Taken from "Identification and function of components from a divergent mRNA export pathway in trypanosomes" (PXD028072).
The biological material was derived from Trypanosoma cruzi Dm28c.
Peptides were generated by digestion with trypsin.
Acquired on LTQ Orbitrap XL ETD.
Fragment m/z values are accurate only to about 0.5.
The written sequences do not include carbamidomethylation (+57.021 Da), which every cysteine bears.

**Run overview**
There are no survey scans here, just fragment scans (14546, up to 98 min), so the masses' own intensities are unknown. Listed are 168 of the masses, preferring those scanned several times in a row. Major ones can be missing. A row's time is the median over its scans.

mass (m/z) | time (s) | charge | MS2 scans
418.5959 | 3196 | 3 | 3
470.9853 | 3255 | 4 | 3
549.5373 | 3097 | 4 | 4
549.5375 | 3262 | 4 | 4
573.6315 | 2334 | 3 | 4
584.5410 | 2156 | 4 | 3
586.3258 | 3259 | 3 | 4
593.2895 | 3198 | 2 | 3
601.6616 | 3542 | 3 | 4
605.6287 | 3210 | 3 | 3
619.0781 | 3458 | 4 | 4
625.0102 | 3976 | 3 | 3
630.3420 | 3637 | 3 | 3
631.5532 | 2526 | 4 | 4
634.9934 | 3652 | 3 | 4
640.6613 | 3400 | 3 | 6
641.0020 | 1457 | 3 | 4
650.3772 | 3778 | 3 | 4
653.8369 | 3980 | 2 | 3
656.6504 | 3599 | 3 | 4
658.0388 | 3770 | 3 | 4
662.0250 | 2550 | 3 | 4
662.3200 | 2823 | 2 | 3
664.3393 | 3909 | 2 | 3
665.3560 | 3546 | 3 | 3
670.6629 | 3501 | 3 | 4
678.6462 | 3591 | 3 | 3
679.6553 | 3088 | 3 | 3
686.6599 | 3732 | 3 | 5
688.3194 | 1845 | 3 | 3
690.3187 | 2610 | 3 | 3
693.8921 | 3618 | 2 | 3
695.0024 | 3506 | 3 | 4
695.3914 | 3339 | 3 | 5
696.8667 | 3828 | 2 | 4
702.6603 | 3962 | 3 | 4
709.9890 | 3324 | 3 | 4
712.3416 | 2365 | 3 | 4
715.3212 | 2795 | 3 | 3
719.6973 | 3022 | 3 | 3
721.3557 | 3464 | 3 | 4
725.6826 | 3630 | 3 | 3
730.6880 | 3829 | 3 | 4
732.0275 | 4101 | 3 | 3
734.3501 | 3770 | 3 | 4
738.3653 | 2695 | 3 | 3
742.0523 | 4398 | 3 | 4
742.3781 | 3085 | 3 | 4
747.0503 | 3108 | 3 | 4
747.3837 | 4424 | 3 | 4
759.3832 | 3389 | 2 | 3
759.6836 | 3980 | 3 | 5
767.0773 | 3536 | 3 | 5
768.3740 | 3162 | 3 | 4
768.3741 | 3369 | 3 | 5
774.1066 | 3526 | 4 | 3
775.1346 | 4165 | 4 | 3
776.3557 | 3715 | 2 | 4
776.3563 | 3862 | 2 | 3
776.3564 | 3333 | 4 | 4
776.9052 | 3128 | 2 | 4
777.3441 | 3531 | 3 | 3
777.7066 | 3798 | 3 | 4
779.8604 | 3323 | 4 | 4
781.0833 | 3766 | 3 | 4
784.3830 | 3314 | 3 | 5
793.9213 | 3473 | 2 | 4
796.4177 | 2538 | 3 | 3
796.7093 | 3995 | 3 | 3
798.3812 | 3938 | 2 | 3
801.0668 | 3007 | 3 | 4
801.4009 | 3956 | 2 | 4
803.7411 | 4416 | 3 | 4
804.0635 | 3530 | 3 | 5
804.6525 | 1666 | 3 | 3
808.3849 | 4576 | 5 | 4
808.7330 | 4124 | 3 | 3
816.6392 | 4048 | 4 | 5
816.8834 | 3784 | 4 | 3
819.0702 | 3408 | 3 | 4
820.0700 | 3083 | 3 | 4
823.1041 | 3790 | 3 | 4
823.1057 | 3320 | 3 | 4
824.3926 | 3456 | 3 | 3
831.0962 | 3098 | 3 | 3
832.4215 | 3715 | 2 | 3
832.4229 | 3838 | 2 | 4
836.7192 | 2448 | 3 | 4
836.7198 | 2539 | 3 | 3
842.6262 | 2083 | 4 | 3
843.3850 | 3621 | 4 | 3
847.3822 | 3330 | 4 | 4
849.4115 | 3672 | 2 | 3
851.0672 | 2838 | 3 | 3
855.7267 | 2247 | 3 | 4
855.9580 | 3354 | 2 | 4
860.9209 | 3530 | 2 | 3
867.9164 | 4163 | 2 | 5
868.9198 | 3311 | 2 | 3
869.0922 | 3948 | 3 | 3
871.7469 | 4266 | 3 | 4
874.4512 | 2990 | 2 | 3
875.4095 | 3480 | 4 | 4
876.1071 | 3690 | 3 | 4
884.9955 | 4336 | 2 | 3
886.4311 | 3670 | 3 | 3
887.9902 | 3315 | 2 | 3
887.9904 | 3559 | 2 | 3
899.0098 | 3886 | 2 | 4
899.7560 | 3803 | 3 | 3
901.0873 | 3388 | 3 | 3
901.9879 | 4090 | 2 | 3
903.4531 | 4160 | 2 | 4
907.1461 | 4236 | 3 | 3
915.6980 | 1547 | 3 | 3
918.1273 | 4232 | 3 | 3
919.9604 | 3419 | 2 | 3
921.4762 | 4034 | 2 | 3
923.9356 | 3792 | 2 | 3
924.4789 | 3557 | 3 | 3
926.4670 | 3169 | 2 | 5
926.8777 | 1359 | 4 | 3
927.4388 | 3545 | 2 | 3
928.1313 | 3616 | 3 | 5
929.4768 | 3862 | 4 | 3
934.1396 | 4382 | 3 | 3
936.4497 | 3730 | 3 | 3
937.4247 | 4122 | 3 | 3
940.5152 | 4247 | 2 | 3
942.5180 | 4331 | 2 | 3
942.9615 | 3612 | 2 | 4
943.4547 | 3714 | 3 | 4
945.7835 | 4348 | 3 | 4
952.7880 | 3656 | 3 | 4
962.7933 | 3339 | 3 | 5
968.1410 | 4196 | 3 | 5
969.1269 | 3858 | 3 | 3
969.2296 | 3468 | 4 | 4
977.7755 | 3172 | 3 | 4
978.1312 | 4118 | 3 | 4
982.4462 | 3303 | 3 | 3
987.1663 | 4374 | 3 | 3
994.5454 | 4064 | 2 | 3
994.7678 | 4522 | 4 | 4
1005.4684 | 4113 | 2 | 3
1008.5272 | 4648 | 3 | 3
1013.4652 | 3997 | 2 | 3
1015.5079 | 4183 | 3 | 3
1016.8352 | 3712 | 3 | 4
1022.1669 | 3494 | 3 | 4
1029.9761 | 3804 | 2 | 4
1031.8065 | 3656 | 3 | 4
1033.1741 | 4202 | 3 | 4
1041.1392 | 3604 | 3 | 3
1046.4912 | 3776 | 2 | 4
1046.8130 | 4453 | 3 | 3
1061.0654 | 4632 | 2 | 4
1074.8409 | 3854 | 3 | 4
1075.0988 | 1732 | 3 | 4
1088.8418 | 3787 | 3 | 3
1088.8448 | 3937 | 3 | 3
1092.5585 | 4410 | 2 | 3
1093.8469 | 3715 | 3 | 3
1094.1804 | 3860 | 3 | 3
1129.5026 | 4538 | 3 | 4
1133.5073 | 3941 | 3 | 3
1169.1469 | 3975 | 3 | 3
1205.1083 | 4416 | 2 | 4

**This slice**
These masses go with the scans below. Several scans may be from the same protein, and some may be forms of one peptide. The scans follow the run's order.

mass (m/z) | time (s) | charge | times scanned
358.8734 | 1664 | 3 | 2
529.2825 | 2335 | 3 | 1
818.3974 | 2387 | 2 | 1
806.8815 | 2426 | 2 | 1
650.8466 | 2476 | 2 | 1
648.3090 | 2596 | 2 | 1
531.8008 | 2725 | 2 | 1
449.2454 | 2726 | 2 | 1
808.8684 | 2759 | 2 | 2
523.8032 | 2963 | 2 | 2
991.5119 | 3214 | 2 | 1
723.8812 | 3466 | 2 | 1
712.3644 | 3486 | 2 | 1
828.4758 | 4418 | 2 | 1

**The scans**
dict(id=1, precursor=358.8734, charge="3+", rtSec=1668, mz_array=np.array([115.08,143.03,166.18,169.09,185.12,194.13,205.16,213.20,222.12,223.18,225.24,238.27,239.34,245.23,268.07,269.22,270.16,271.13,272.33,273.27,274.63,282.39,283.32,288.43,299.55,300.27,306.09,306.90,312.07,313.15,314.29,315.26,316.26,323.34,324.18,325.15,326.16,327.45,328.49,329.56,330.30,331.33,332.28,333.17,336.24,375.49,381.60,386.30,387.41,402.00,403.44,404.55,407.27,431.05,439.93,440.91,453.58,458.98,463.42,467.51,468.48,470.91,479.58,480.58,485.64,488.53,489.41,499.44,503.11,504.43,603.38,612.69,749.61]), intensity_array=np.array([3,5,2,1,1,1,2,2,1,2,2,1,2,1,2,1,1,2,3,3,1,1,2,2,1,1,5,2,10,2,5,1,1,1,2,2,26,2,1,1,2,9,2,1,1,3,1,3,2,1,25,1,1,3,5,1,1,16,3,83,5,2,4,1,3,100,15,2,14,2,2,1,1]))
Labelled peaks: y8++ at 488.53 | b3+ or y8+++ at 326.16 | y7++ at 439.93 | y6++ at 375.49 | y2+ at 272.33 | y3+ at 386.30 | b4+ at 463.42 | y4+ at 499.44
Rank 1: VPEHLLNPR
Conf.: good

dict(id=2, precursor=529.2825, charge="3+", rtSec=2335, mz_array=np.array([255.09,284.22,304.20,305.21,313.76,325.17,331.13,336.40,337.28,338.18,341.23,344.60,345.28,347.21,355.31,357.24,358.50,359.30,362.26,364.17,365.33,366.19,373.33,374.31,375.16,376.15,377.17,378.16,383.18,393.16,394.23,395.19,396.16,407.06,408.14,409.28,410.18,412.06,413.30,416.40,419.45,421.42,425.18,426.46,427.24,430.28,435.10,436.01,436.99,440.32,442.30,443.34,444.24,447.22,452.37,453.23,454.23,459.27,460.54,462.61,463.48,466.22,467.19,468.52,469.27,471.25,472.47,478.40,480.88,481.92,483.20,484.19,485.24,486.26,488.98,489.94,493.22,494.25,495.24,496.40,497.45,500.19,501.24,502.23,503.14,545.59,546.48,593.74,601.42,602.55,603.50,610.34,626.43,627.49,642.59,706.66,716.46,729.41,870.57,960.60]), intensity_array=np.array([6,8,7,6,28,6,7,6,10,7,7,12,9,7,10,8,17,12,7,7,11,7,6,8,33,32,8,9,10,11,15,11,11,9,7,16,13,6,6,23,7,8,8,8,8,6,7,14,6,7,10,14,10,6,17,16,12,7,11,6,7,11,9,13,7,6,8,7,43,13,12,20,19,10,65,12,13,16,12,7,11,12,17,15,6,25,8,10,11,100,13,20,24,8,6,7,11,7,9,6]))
Labelled peaks: b8++ at 480.88 | y5+ at 626.43 | y3+ or b7++ at 416.40 | y7++ at 436.01 | b6+ at 716.46 | y6++ at 378.16 | y7+ at 870.57 | y5+ isotope at 627.49 | b2+ at 304.20 | b8+ at 960.60
Rank 1: FRSEPVDEPLLQR
Conf.: good

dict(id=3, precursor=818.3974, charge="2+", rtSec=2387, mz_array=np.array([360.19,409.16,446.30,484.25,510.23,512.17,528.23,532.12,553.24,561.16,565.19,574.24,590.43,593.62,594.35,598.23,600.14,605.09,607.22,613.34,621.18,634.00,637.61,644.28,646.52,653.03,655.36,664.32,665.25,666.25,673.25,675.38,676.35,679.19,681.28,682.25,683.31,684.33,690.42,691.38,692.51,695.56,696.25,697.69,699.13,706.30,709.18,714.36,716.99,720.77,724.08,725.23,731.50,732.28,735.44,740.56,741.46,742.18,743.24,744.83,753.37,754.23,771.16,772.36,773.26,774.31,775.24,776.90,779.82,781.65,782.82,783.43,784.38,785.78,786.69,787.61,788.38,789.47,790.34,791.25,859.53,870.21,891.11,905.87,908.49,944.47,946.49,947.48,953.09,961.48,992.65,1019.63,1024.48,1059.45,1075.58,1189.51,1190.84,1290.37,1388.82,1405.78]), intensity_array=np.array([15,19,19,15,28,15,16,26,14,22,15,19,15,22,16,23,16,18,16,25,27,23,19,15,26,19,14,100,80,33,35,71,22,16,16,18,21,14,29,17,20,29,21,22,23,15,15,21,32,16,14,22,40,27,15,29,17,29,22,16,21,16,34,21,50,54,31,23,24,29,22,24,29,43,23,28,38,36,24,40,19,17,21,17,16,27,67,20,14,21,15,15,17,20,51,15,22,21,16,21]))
Labelled peaks: y6+ at 675.38 | y9+ at 946.49 | y10+ at 1075.58 | y7+ at 788.38 | b6-NH3+ at 673.25 | b6+ at 690.42 | b9-NH3+ at 944.47 | b5+ or y5+ at 561.16 | y6+ isotope at 676.35 | b9+ at 961.48 | y13+ at 1405.78 | y9+ isotope at 947.48 | y4+ at 446.30 | y8+ at 859.53 | b6+ isotope at 691.38 | y11+ at 1189.51
Rank 1: MVSENESAINDVVTK
Conf.: firm

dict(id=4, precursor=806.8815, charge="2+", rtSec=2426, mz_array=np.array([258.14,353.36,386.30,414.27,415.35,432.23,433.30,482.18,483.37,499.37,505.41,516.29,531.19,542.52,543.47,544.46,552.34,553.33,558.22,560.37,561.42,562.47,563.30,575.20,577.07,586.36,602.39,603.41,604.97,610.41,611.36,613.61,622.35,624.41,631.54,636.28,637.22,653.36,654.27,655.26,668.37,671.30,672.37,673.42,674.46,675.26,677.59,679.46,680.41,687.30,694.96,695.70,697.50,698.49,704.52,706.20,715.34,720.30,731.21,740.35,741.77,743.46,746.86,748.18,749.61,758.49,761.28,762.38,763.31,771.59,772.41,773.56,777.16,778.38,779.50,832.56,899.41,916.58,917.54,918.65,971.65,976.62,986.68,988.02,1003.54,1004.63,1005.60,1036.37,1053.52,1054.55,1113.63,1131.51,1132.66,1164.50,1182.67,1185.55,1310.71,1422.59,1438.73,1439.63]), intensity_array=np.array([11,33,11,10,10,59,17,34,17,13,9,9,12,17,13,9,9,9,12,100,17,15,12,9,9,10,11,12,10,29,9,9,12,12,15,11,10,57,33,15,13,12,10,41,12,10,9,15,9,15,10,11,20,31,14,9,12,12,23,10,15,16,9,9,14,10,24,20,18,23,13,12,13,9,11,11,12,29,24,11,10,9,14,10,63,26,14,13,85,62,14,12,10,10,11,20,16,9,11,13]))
Labelled peaks: y4+ at 560.37 | b9+ at 1053.52 | y8+ at 1003.54 | b9+ isotope at 1054.55 | y3+ at 432.23 | y5+ at 673.42 | b4+ at 482.18 | b3+ at 353.36 | b5+ at 610.41 | y7+ at 916.58 | y8+ isotope at 1004.63 | b6+ at 697.50 | y3+ isotope at 433.30 | y4+ isotope at 561.42 | b6-H2O+ at 679.46 | y5+ isotope at 674.46 | y9+ at 1131.51 | b12+ at 1438.73 | b10-NH3+ at 1164.50 | y11++ at 694.96 | y3-H2O+ at 414.27 | y9+ isotope at 1132.66 | b5+ isotope at 611.36 | b6-H2O+ isotope at 680.41
Rank 1: [-17.0265]-QLQEQSENLQQER
Conf.: firm

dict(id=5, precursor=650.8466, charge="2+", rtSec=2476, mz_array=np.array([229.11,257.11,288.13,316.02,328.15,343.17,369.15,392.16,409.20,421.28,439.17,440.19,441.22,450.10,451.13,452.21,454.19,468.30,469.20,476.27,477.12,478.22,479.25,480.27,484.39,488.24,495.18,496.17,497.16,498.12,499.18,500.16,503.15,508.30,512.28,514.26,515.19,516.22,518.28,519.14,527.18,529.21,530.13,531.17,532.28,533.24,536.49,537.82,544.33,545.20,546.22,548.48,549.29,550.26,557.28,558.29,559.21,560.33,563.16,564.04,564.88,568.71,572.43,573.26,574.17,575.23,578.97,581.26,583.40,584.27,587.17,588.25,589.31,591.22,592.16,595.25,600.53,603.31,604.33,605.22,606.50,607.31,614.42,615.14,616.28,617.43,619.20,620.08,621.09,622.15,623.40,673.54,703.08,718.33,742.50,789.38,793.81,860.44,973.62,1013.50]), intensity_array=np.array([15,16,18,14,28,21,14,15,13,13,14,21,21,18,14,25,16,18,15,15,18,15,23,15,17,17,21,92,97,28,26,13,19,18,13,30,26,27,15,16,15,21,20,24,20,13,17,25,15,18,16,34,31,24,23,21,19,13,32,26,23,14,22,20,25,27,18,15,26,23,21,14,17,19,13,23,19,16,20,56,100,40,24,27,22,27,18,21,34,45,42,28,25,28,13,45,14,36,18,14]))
Labelled peaks: y7+ at 789.38 | y8+ at 860.44 | y6+ at 718.33 | b4+ at 328.15 | y5+ at 617.43 | b7+ at 583.40 | b5+ at 441.22 | y2+ at 288.13 | y4+ at 488.24 | b3+ at 257.11 | a3+ at 229.11 | b11+ at 1013.50 | b6+ at 512.28
Rank 1: NAAAIAATEEALR
Conf.: firm

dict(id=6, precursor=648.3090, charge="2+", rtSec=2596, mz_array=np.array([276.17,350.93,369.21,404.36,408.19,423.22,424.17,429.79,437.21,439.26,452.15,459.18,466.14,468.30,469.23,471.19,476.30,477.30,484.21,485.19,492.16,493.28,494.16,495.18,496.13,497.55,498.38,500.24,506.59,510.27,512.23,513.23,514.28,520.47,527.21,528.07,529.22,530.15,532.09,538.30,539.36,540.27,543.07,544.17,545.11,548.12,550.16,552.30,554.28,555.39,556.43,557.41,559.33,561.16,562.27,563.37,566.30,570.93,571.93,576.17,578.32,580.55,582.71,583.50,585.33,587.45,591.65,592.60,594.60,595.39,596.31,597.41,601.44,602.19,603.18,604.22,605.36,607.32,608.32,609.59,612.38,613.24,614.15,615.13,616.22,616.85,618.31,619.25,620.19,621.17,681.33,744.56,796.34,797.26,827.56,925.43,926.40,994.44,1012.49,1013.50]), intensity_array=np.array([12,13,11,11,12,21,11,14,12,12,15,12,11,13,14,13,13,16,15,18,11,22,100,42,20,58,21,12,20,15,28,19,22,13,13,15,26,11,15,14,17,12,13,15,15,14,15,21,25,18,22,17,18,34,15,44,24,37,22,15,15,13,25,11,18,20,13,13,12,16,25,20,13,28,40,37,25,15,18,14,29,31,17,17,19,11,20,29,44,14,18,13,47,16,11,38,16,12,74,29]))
Labelled peaks: y8+ at 1012.49 | y6+ at 796.34 | y9++ at 563.37 | y7+ at 925.43 | y8+ isotope at 1013.50 | y3+ at 423.22 | y4+ at 552.30 | y5+ at 681.33 | y6+ isotope at 797.26 | y7+ isotope at 926.40 | b5+ at 500.24 | y2+ at 276.17
Rank 1: LGLSEDEEFTR
Conf.: firm

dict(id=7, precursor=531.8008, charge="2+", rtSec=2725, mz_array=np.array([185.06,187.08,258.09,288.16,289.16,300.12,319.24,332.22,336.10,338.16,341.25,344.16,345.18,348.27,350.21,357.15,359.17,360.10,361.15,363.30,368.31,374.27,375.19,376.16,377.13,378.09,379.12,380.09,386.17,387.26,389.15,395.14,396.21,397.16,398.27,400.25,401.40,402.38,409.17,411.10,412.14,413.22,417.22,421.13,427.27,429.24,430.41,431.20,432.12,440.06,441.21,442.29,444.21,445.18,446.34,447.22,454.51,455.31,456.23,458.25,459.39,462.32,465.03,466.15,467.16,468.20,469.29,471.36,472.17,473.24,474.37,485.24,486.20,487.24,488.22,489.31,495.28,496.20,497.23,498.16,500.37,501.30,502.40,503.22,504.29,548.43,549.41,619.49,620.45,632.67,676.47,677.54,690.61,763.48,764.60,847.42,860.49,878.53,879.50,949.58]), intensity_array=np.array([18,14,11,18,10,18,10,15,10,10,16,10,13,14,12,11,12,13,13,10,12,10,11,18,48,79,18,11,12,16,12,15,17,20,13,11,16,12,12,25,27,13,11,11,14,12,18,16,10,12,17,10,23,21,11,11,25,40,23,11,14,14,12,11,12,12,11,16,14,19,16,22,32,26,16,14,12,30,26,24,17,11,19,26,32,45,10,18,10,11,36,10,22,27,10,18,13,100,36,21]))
Labelled peaks: y8+ at 878.53 | y4+ at 548.43 | y6+ at 676.47 | y8+ isotope at 879.50 | y7+ at 763.48 | b5+ at 444.21 | y9+ at 949.58 | y5+ at 619.49 | b3+ at 300.12 | y2+ at 288.16 | b4+ at 387.26 | y3+ at 401.40 | y8-H2O+ or a9+ at 860.49 | y7+ isotope at 764.60 | y4+ isotope at 549.41 | y6+ isotope at 677.54
Rank 1: IADSGAFIIR
Conf.: firm

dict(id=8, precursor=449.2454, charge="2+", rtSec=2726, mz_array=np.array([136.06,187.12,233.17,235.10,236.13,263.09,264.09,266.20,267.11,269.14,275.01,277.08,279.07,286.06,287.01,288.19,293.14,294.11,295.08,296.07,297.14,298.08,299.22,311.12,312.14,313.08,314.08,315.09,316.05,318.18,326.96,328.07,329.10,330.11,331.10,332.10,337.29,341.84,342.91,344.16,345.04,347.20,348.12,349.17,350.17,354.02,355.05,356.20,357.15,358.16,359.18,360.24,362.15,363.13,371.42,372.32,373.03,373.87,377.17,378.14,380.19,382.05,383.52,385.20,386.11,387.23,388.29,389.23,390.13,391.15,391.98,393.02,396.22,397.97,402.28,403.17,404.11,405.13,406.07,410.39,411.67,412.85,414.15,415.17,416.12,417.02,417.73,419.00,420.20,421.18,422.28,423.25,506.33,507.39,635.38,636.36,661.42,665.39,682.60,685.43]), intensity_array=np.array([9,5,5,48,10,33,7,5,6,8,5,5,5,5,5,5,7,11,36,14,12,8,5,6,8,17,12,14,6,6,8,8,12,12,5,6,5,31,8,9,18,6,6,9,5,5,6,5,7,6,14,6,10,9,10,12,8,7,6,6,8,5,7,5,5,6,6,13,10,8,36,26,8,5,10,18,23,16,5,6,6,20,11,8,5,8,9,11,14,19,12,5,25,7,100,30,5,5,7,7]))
Labelled peaks: y5+ at 635.38 | a2+ at 235.10 | b3+ at 391.98 | b2+ at 263.09 | y5+ isotope at 636.36 | y4+ at 506.33 | y3+ at 359.18 | y4+ isotope at 507.39
Rank 1: YVEFARL
Conf.: good

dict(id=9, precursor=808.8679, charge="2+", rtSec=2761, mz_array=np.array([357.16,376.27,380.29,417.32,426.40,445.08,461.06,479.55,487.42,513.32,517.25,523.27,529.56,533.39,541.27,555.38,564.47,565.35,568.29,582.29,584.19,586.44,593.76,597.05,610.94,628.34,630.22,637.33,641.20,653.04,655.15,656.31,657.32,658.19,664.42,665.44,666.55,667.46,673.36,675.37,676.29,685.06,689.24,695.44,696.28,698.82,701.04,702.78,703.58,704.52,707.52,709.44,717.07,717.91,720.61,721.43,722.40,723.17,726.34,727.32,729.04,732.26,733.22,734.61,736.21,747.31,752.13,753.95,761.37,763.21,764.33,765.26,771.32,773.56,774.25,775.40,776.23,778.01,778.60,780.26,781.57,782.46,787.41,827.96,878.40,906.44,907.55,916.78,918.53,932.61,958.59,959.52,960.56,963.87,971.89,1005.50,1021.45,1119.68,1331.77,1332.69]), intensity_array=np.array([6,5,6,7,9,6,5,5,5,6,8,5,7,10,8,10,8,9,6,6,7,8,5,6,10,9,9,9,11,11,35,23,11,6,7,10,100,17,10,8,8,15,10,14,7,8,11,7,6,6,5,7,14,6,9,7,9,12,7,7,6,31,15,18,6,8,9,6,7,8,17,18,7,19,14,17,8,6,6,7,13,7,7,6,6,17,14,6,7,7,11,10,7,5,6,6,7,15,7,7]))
Labelled peaks: y12++ at 666.55 | y13++ at 732.26 | y7+ at 906.44 | y6-NH3+ at 775.40 | y10+ at 1119.68 | y5+ at 695.44 | b6+ at 555.38 | y4+ at 564.47 | y6-NH3+ isotope at 776.23 | y12+ at 1331.77 | y5+ isotope at 696.28 | y3+ at 417.32 | y12+ isotope at 1332.69 | y8+ at 1005.50
Rank 1: GPMPDGGVNPMFNQR
Conf.: firm

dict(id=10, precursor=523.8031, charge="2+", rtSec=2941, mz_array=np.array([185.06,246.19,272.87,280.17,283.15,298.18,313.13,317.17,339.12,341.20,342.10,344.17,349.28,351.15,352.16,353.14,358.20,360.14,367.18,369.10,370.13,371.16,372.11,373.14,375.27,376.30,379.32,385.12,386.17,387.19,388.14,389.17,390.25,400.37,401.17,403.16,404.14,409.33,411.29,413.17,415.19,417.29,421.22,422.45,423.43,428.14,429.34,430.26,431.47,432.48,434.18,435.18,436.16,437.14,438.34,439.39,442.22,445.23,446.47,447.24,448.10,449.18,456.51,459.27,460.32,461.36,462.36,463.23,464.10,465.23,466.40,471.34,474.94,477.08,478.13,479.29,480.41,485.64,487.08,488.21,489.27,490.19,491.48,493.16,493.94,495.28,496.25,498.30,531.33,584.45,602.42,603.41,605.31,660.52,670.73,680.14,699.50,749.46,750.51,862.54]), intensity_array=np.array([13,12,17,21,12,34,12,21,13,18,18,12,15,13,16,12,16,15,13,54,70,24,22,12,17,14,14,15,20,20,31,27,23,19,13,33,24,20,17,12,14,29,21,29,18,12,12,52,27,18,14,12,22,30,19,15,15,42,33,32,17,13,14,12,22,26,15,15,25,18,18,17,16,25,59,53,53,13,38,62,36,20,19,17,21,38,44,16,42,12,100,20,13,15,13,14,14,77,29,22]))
Labelled peaks: y6+ at 602.42 | y7+ at 749.46 | y4+ at 430.26 | y5+ at 531.33 | b4+ at 445.23 | b3+ at 298.18 | y7+ isotope at 750.51 | a4+ at 417.29 | y8+ at 862.54 | b3-H2O+ at 280.17 | y3+ at 317.17 | y6+ isotope at 603.41 | b5-H2O+ at 498.30 | b2+ at 185.06 | y2+ at 246.19
Rank 1: SPLFATLAAR
Conf.: firm

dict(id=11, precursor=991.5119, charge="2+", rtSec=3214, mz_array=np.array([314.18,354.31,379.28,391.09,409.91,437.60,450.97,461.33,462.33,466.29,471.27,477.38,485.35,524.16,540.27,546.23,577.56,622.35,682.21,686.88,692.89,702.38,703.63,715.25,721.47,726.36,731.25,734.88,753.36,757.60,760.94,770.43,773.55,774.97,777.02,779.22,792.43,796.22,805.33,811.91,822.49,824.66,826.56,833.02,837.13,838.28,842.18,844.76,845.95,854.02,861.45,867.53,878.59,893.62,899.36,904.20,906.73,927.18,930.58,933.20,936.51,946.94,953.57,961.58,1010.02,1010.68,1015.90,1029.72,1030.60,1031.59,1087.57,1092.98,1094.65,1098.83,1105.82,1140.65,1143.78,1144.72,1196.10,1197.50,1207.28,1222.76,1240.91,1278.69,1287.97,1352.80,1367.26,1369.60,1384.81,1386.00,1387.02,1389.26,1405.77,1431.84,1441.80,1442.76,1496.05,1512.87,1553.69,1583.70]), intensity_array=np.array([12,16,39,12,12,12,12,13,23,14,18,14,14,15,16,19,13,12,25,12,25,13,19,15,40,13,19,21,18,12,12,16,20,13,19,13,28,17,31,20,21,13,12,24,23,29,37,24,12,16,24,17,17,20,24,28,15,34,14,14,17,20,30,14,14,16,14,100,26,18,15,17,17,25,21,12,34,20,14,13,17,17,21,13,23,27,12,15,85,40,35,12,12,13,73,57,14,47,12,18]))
Labelled peaks: y9+ at 1029.72 | y13+ at 1384.81 | y14+ at 1441.80 | y14+ isotope at 1442.76 | y15+ at 1512.87 | y13+ isotope at 1386.00 | y14++ at 721.47 | y17++ at 842.18 | y10+ at 1143.78 | b11+ at 953.57 | y9+ isotope at 1030.60 | y10+ isotope at 1144.72 | b11-NH3+ at 936.51 | b15+ at 1405.77
Rank 1: DALVAAGPGSNPELLTATER
Conf.: good

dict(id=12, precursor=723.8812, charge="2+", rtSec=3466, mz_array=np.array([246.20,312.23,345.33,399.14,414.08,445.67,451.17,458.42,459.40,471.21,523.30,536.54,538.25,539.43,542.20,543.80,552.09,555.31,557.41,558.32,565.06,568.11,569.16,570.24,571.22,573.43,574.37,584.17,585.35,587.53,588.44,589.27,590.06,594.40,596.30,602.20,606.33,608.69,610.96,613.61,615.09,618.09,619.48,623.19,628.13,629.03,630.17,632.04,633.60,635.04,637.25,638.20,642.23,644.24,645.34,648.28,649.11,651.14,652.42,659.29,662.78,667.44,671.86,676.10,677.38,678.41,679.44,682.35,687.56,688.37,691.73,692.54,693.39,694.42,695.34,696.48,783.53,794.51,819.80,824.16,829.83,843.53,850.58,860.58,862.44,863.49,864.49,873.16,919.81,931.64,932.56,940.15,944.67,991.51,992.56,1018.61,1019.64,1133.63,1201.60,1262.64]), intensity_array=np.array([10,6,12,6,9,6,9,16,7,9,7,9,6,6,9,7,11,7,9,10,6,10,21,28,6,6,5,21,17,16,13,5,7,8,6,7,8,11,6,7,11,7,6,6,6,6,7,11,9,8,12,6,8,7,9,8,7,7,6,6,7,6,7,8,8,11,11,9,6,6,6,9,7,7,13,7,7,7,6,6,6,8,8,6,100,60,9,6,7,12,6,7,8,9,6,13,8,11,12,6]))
Labelled peaks: y7+ at 862.44 | y7+ isotope at 863.49 | b6+ at 585.35 | y5+ at 587.53 | y4+ at 458.42 | y9+ at 1018.61 | b11+ at 1201.60 | y3+ at 345.33 | y11++ at 632.04 | y10+ at 1133.63 | y2+ at 246.20 | y9+ isotope at 1019.64 | b8+ at 860.58 | y11+ at 1262.64
Rank 1: LAEDGVFQELVAR
Conf.: firm

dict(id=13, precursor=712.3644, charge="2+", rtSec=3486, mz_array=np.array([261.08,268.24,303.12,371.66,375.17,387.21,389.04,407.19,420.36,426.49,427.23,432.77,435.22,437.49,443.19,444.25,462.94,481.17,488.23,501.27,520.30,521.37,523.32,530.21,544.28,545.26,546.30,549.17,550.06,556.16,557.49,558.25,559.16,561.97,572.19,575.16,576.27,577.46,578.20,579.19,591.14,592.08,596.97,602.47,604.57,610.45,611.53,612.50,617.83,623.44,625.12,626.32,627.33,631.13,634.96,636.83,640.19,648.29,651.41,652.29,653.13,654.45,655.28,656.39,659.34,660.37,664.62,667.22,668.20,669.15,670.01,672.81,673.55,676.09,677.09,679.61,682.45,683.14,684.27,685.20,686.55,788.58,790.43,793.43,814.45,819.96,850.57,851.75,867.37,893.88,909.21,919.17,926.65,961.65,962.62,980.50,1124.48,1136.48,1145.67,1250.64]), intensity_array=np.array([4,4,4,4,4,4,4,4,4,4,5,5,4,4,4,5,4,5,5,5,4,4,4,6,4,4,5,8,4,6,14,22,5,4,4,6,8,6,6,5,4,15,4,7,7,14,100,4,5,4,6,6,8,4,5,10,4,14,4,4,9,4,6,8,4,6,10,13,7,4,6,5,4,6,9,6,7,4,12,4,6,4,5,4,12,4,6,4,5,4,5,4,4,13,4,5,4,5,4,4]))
Labelled peaks: y10++ at 611.53 | b5-H2O+ at 592.08 | b5+ at 610.45 | y5+ at 557.49 | y8+ at 961.65 | y7+ at 814.45 | y6+ at 686.55 | b10+ at 1136.48 | y4+ at 444.25 | b7+ at 867.37 | b8+ at 980.50 | y3+ at 387.21 | a4+ at 435.22
Rank 1: SDPYFQELGVLR
Conf.: firm

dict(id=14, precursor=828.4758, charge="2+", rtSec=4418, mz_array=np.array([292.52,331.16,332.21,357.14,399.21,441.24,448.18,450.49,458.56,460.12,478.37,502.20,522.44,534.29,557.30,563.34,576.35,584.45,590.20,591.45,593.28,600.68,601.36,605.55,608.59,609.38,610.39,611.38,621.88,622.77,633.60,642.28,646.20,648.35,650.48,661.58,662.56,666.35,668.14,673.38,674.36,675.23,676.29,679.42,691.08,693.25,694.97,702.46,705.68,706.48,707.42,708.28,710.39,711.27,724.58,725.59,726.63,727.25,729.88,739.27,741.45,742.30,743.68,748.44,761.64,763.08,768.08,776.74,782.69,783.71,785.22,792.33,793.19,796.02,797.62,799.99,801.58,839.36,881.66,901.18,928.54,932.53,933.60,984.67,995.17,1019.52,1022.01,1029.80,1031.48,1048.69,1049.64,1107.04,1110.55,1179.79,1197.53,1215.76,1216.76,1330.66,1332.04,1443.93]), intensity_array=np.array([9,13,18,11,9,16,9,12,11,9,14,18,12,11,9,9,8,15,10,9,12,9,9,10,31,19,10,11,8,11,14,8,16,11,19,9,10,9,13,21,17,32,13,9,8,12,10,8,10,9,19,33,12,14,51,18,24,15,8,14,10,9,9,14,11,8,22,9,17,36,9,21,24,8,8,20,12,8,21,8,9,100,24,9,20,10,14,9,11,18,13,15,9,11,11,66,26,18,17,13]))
Labelled peaks: y8+ at 932.53 | y11+ at 1215.76 | b7+ at 724.58 | y11++ at 608.59 | y11+ isotope at 1216.76 | y8+ isotope at 933.60 | b7+ isotope at 725.59 | y12+ at 1330.66 | b4+ at 441.24 | y4+ at 478.37 | y13+ at 1443.93 | y9+ at 1031.48
Rank 1: IVIDPSVPLLMPFSK
Conf.: firm

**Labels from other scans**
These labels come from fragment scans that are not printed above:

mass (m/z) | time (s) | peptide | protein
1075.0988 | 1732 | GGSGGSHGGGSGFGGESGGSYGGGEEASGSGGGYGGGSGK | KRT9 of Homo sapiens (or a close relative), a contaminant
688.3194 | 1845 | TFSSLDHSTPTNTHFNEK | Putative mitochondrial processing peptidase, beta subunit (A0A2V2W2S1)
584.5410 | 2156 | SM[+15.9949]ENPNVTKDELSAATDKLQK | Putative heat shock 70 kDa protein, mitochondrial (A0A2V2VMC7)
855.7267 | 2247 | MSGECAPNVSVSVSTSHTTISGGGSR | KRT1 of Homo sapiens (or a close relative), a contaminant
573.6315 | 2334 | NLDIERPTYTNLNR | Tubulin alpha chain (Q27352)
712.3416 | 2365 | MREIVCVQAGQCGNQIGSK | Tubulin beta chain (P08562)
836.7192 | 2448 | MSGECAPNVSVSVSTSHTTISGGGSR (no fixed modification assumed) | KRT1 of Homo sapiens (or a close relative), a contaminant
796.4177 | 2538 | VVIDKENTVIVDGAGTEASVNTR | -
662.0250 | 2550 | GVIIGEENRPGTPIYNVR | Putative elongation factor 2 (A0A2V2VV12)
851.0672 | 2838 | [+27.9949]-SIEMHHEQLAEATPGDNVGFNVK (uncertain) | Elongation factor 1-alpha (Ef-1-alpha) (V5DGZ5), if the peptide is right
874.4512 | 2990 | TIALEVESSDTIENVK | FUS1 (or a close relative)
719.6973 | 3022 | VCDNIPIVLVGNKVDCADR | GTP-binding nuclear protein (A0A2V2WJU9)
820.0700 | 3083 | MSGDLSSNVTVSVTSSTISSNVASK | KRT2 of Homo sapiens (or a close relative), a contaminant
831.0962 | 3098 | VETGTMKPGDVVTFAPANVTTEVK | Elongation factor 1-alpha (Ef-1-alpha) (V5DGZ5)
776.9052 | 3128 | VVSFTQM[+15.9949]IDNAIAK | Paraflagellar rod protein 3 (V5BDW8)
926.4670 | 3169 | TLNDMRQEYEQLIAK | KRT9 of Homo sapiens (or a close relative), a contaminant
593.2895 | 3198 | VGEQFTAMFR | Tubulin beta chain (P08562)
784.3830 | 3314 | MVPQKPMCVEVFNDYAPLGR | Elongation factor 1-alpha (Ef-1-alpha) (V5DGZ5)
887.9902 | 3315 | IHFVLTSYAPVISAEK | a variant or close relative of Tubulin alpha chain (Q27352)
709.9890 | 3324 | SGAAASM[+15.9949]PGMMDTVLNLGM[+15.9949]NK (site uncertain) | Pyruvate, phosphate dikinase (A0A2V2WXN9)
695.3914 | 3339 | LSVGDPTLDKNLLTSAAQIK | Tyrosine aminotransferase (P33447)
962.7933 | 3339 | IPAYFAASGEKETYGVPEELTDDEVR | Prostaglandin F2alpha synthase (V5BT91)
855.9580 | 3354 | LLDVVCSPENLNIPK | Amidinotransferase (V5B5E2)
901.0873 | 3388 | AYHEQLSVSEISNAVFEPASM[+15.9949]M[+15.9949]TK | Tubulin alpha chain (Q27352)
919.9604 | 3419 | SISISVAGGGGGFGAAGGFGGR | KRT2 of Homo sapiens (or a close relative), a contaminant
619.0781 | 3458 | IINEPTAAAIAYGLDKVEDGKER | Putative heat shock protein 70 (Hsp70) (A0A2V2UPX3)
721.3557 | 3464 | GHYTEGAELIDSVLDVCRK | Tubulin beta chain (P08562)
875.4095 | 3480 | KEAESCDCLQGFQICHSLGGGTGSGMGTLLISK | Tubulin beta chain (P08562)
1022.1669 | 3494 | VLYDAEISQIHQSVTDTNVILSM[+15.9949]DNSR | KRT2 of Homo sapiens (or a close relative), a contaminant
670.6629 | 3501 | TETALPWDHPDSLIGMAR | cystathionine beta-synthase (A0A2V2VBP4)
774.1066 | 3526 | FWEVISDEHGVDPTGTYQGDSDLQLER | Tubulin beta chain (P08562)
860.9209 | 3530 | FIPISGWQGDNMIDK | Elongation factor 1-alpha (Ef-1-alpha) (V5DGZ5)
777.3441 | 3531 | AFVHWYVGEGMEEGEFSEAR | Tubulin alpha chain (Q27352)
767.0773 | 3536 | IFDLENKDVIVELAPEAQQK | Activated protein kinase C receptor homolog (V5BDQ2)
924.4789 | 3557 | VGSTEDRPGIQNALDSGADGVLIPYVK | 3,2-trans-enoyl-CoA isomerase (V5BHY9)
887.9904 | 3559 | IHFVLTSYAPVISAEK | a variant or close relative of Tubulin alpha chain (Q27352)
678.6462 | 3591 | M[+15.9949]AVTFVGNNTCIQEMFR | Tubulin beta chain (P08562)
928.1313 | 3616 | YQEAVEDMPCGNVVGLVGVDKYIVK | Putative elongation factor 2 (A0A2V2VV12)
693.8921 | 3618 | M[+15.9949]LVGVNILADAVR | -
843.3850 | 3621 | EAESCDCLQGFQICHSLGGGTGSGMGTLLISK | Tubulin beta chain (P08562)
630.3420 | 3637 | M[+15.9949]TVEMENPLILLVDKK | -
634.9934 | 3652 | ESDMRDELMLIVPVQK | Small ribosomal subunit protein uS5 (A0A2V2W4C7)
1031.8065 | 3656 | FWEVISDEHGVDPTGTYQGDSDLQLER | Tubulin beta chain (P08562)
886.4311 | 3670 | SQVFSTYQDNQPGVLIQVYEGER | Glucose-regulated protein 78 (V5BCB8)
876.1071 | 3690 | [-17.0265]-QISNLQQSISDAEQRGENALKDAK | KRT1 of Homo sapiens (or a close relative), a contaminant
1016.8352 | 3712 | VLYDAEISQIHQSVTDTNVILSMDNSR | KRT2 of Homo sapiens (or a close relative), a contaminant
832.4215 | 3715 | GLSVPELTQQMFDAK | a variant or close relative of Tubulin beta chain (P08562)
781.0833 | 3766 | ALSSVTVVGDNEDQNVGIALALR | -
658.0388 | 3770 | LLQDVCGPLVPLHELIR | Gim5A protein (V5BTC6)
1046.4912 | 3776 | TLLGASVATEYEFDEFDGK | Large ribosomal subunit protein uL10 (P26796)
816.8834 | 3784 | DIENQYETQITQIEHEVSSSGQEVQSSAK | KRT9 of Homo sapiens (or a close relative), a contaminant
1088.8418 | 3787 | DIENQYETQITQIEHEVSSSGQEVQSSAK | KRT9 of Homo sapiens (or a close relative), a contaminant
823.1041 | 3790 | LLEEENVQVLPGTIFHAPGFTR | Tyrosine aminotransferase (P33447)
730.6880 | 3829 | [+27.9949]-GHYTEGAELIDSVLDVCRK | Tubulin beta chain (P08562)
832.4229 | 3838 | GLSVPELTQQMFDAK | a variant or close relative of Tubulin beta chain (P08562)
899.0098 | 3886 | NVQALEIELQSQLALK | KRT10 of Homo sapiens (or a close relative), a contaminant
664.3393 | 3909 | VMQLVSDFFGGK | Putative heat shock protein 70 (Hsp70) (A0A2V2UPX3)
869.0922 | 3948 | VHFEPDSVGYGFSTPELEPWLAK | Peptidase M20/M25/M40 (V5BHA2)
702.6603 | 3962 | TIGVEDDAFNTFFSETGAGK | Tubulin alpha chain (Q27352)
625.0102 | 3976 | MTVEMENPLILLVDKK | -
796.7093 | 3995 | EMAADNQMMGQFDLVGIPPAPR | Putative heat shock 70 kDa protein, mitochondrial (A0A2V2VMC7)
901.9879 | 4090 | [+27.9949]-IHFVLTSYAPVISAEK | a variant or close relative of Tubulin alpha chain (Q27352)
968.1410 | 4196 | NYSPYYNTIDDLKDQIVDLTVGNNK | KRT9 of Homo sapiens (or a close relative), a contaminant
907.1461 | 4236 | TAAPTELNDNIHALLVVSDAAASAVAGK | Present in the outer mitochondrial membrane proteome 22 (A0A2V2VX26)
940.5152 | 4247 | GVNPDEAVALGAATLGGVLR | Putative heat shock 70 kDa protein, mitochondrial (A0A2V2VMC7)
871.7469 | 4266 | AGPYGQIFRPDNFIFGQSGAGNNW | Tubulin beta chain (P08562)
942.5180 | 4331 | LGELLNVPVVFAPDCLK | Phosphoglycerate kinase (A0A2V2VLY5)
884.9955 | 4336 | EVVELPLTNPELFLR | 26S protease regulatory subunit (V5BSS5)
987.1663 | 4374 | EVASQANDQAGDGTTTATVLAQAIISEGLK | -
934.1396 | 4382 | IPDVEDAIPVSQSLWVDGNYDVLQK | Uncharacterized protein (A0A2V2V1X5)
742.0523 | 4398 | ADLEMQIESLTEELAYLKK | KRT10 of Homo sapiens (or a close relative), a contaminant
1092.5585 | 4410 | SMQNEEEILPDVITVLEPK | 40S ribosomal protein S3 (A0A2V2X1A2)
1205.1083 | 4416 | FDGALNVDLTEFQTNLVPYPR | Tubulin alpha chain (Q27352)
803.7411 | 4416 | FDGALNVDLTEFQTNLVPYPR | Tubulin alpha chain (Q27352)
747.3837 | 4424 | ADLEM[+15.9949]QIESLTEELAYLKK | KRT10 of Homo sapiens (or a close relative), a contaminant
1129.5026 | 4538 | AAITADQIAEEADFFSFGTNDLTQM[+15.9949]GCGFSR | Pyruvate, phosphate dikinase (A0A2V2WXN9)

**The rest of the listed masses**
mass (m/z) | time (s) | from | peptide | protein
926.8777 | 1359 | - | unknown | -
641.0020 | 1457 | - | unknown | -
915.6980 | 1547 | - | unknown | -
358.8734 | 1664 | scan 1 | VPEHLLNPR | phosphoenolpyruvate carboxykinase (ATP) (V5BN69)
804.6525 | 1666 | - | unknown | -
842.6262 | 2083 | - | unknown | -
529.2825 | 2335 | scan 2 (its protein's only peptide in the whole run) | FRSEPVDEPLLQR | tryptophan--tRNA ligase (A0A2V2UPS5) (rests on one peptide)
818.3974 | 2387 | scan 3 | MVSENESAINDVVTK | Mucin-associated surface protein (MASP) (V5BN56)
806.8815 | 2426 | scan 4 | [-17.0265]-QLQEQSENLQQER | Uncharacterized protein (V5C1A8)
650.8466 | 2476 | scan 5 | NAAAIAATEEALR | DUF7623 domain-containing protein (V5BG02)
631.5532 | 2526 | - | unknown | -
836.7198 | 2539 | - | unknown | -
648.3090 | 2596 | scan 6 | LGLSEDEEFTR | DUF7623 domain-containing protein (V5BG02)
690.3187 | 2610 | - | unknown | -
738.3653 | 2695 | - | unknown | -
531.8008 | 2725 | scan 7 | IADSGAFIIR | Mucin-associated surface protein (MASP) (V5BN56)
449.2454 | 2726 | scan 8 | YVEFARL | phosphoenolpyruvate carboxykinase (ATP) (V5BN69)
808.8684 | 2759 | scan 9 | GPMPDGGVNPMFNQR | Uncharacterized protein (V5C1A8)
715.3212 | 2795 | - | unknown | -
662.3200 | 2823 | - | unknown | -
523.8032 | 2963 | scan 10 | SPLFATLAAR | DUF7623 domain-containing protein (V5BG02)
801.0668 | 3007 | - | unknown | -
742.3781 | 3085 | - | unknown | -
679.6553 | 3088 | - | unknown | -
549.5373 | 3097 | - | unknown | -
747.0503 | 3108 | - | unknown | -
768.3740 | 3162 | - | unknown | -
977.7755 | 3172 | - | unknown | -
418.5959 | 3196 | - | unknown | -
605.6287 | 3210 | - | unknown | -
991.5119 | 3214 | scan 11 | DALVAAGPGSNPELLTATER | DUF7623 domain-containing protein (V5BG02)
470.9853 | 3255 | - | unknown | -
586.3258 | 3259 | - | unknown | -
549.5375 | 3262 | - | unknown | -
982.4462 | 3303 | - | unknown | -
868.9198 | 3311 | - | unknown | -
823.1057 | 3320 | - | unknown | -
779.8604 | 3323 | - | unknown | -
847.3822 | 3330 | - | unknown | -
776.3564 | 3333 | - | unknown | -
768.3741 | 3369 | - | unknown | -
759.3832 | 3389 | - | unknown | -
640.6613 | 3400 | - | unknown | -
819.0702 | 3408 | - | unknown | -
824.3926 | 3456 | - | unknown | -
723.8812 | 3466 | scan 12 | LAEDGVFQELVAR | DUF7623 domain-containing protein (V5BG02)
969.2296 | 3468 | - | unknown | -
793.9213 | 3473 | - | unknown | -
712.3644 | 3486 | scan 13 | SDPYFQELGVLR | DUF7623 domain-containing protein (V5BG02)
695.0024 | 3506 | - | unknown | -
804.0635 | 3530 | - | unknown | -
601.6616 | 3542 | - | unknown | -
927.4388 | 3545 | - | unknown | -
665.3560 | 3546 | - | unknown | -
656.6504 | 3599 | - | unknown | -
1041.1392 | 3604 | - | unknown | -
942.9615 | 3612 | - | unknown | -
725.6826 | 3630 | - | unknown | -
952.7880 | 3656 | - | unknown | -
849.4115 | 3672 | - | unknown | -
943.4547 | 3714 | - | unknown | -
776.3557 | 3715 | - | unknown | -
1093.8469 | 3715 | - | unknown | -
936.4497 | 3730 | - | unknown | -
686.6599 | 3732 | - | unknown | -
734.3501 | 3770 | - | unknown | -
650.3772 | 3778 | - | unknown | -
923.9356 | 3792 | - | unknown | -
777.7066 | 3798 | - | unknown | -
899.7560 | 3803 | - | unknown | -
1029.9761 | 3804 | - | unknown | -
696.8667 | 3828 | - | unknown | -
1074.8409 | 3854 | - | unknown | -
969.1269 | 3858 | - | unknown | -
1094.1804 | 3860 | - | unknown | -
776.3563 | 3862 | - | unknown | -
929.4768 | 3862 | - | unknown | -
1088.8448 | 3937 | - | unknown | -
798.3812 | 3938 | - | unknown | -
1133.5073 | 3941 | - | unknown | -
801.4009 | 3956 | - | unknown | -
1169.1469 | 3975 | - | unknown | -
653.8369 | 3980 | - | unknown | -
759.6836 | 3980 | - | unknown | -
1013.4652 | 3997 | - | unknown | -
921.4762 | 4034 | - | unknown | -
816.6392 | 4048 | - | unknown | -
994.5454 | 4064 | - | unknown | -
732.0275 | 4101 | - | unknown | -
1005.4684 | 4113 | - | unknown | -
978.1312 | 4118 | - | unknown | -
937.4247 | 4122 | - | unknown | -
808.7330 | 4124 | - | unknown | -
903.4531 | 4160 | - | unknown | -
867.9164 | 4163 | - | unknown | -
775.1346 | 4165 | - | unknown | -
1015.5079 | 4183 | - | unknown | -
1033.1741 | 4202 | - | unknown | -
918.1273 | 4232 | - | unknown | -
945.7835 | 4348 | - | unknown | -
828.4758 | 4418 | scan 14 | IVIDPSVPLLMPFSK | Mucin-associated surface protein (MASP) (V5BN56)
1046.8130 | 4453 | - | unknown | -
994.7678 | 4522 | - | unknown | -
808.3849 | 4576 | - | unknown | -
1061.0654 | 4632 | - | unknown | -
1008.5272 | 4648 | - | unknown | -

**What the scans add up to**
- Scans 1 and 8: 2 peptides of phosphoenolpyruvate carboxykinase (ATP) (TCDM_05454, V5BN69). These scans cover residues 468-476 and 519-525 of its 525 residues.
- Scans 3, 7 and 14: 3 peptides of Mucin-associated surface protein (MASP) (TCDM_01989, V5BN56). These scans cover residues 51-60, 106-120 and 143-157 of its 274 residues.
- Scans 4 and 9: 2 peptides of Uncharacterized protein (TCDM_00673, V5C1A8). These scans cover residues 287-299 and 446-460 of its 475 residues.
- Scans 5, 6, 10, 11, 12 and 13: 6 peptides of DUF7623 domain-containing protein (TCDM_08842, V5BG02). These scans cover residues 7-19, 60-69, 250-261, 328-338, 558-570 and 572-591 of its 636 residues.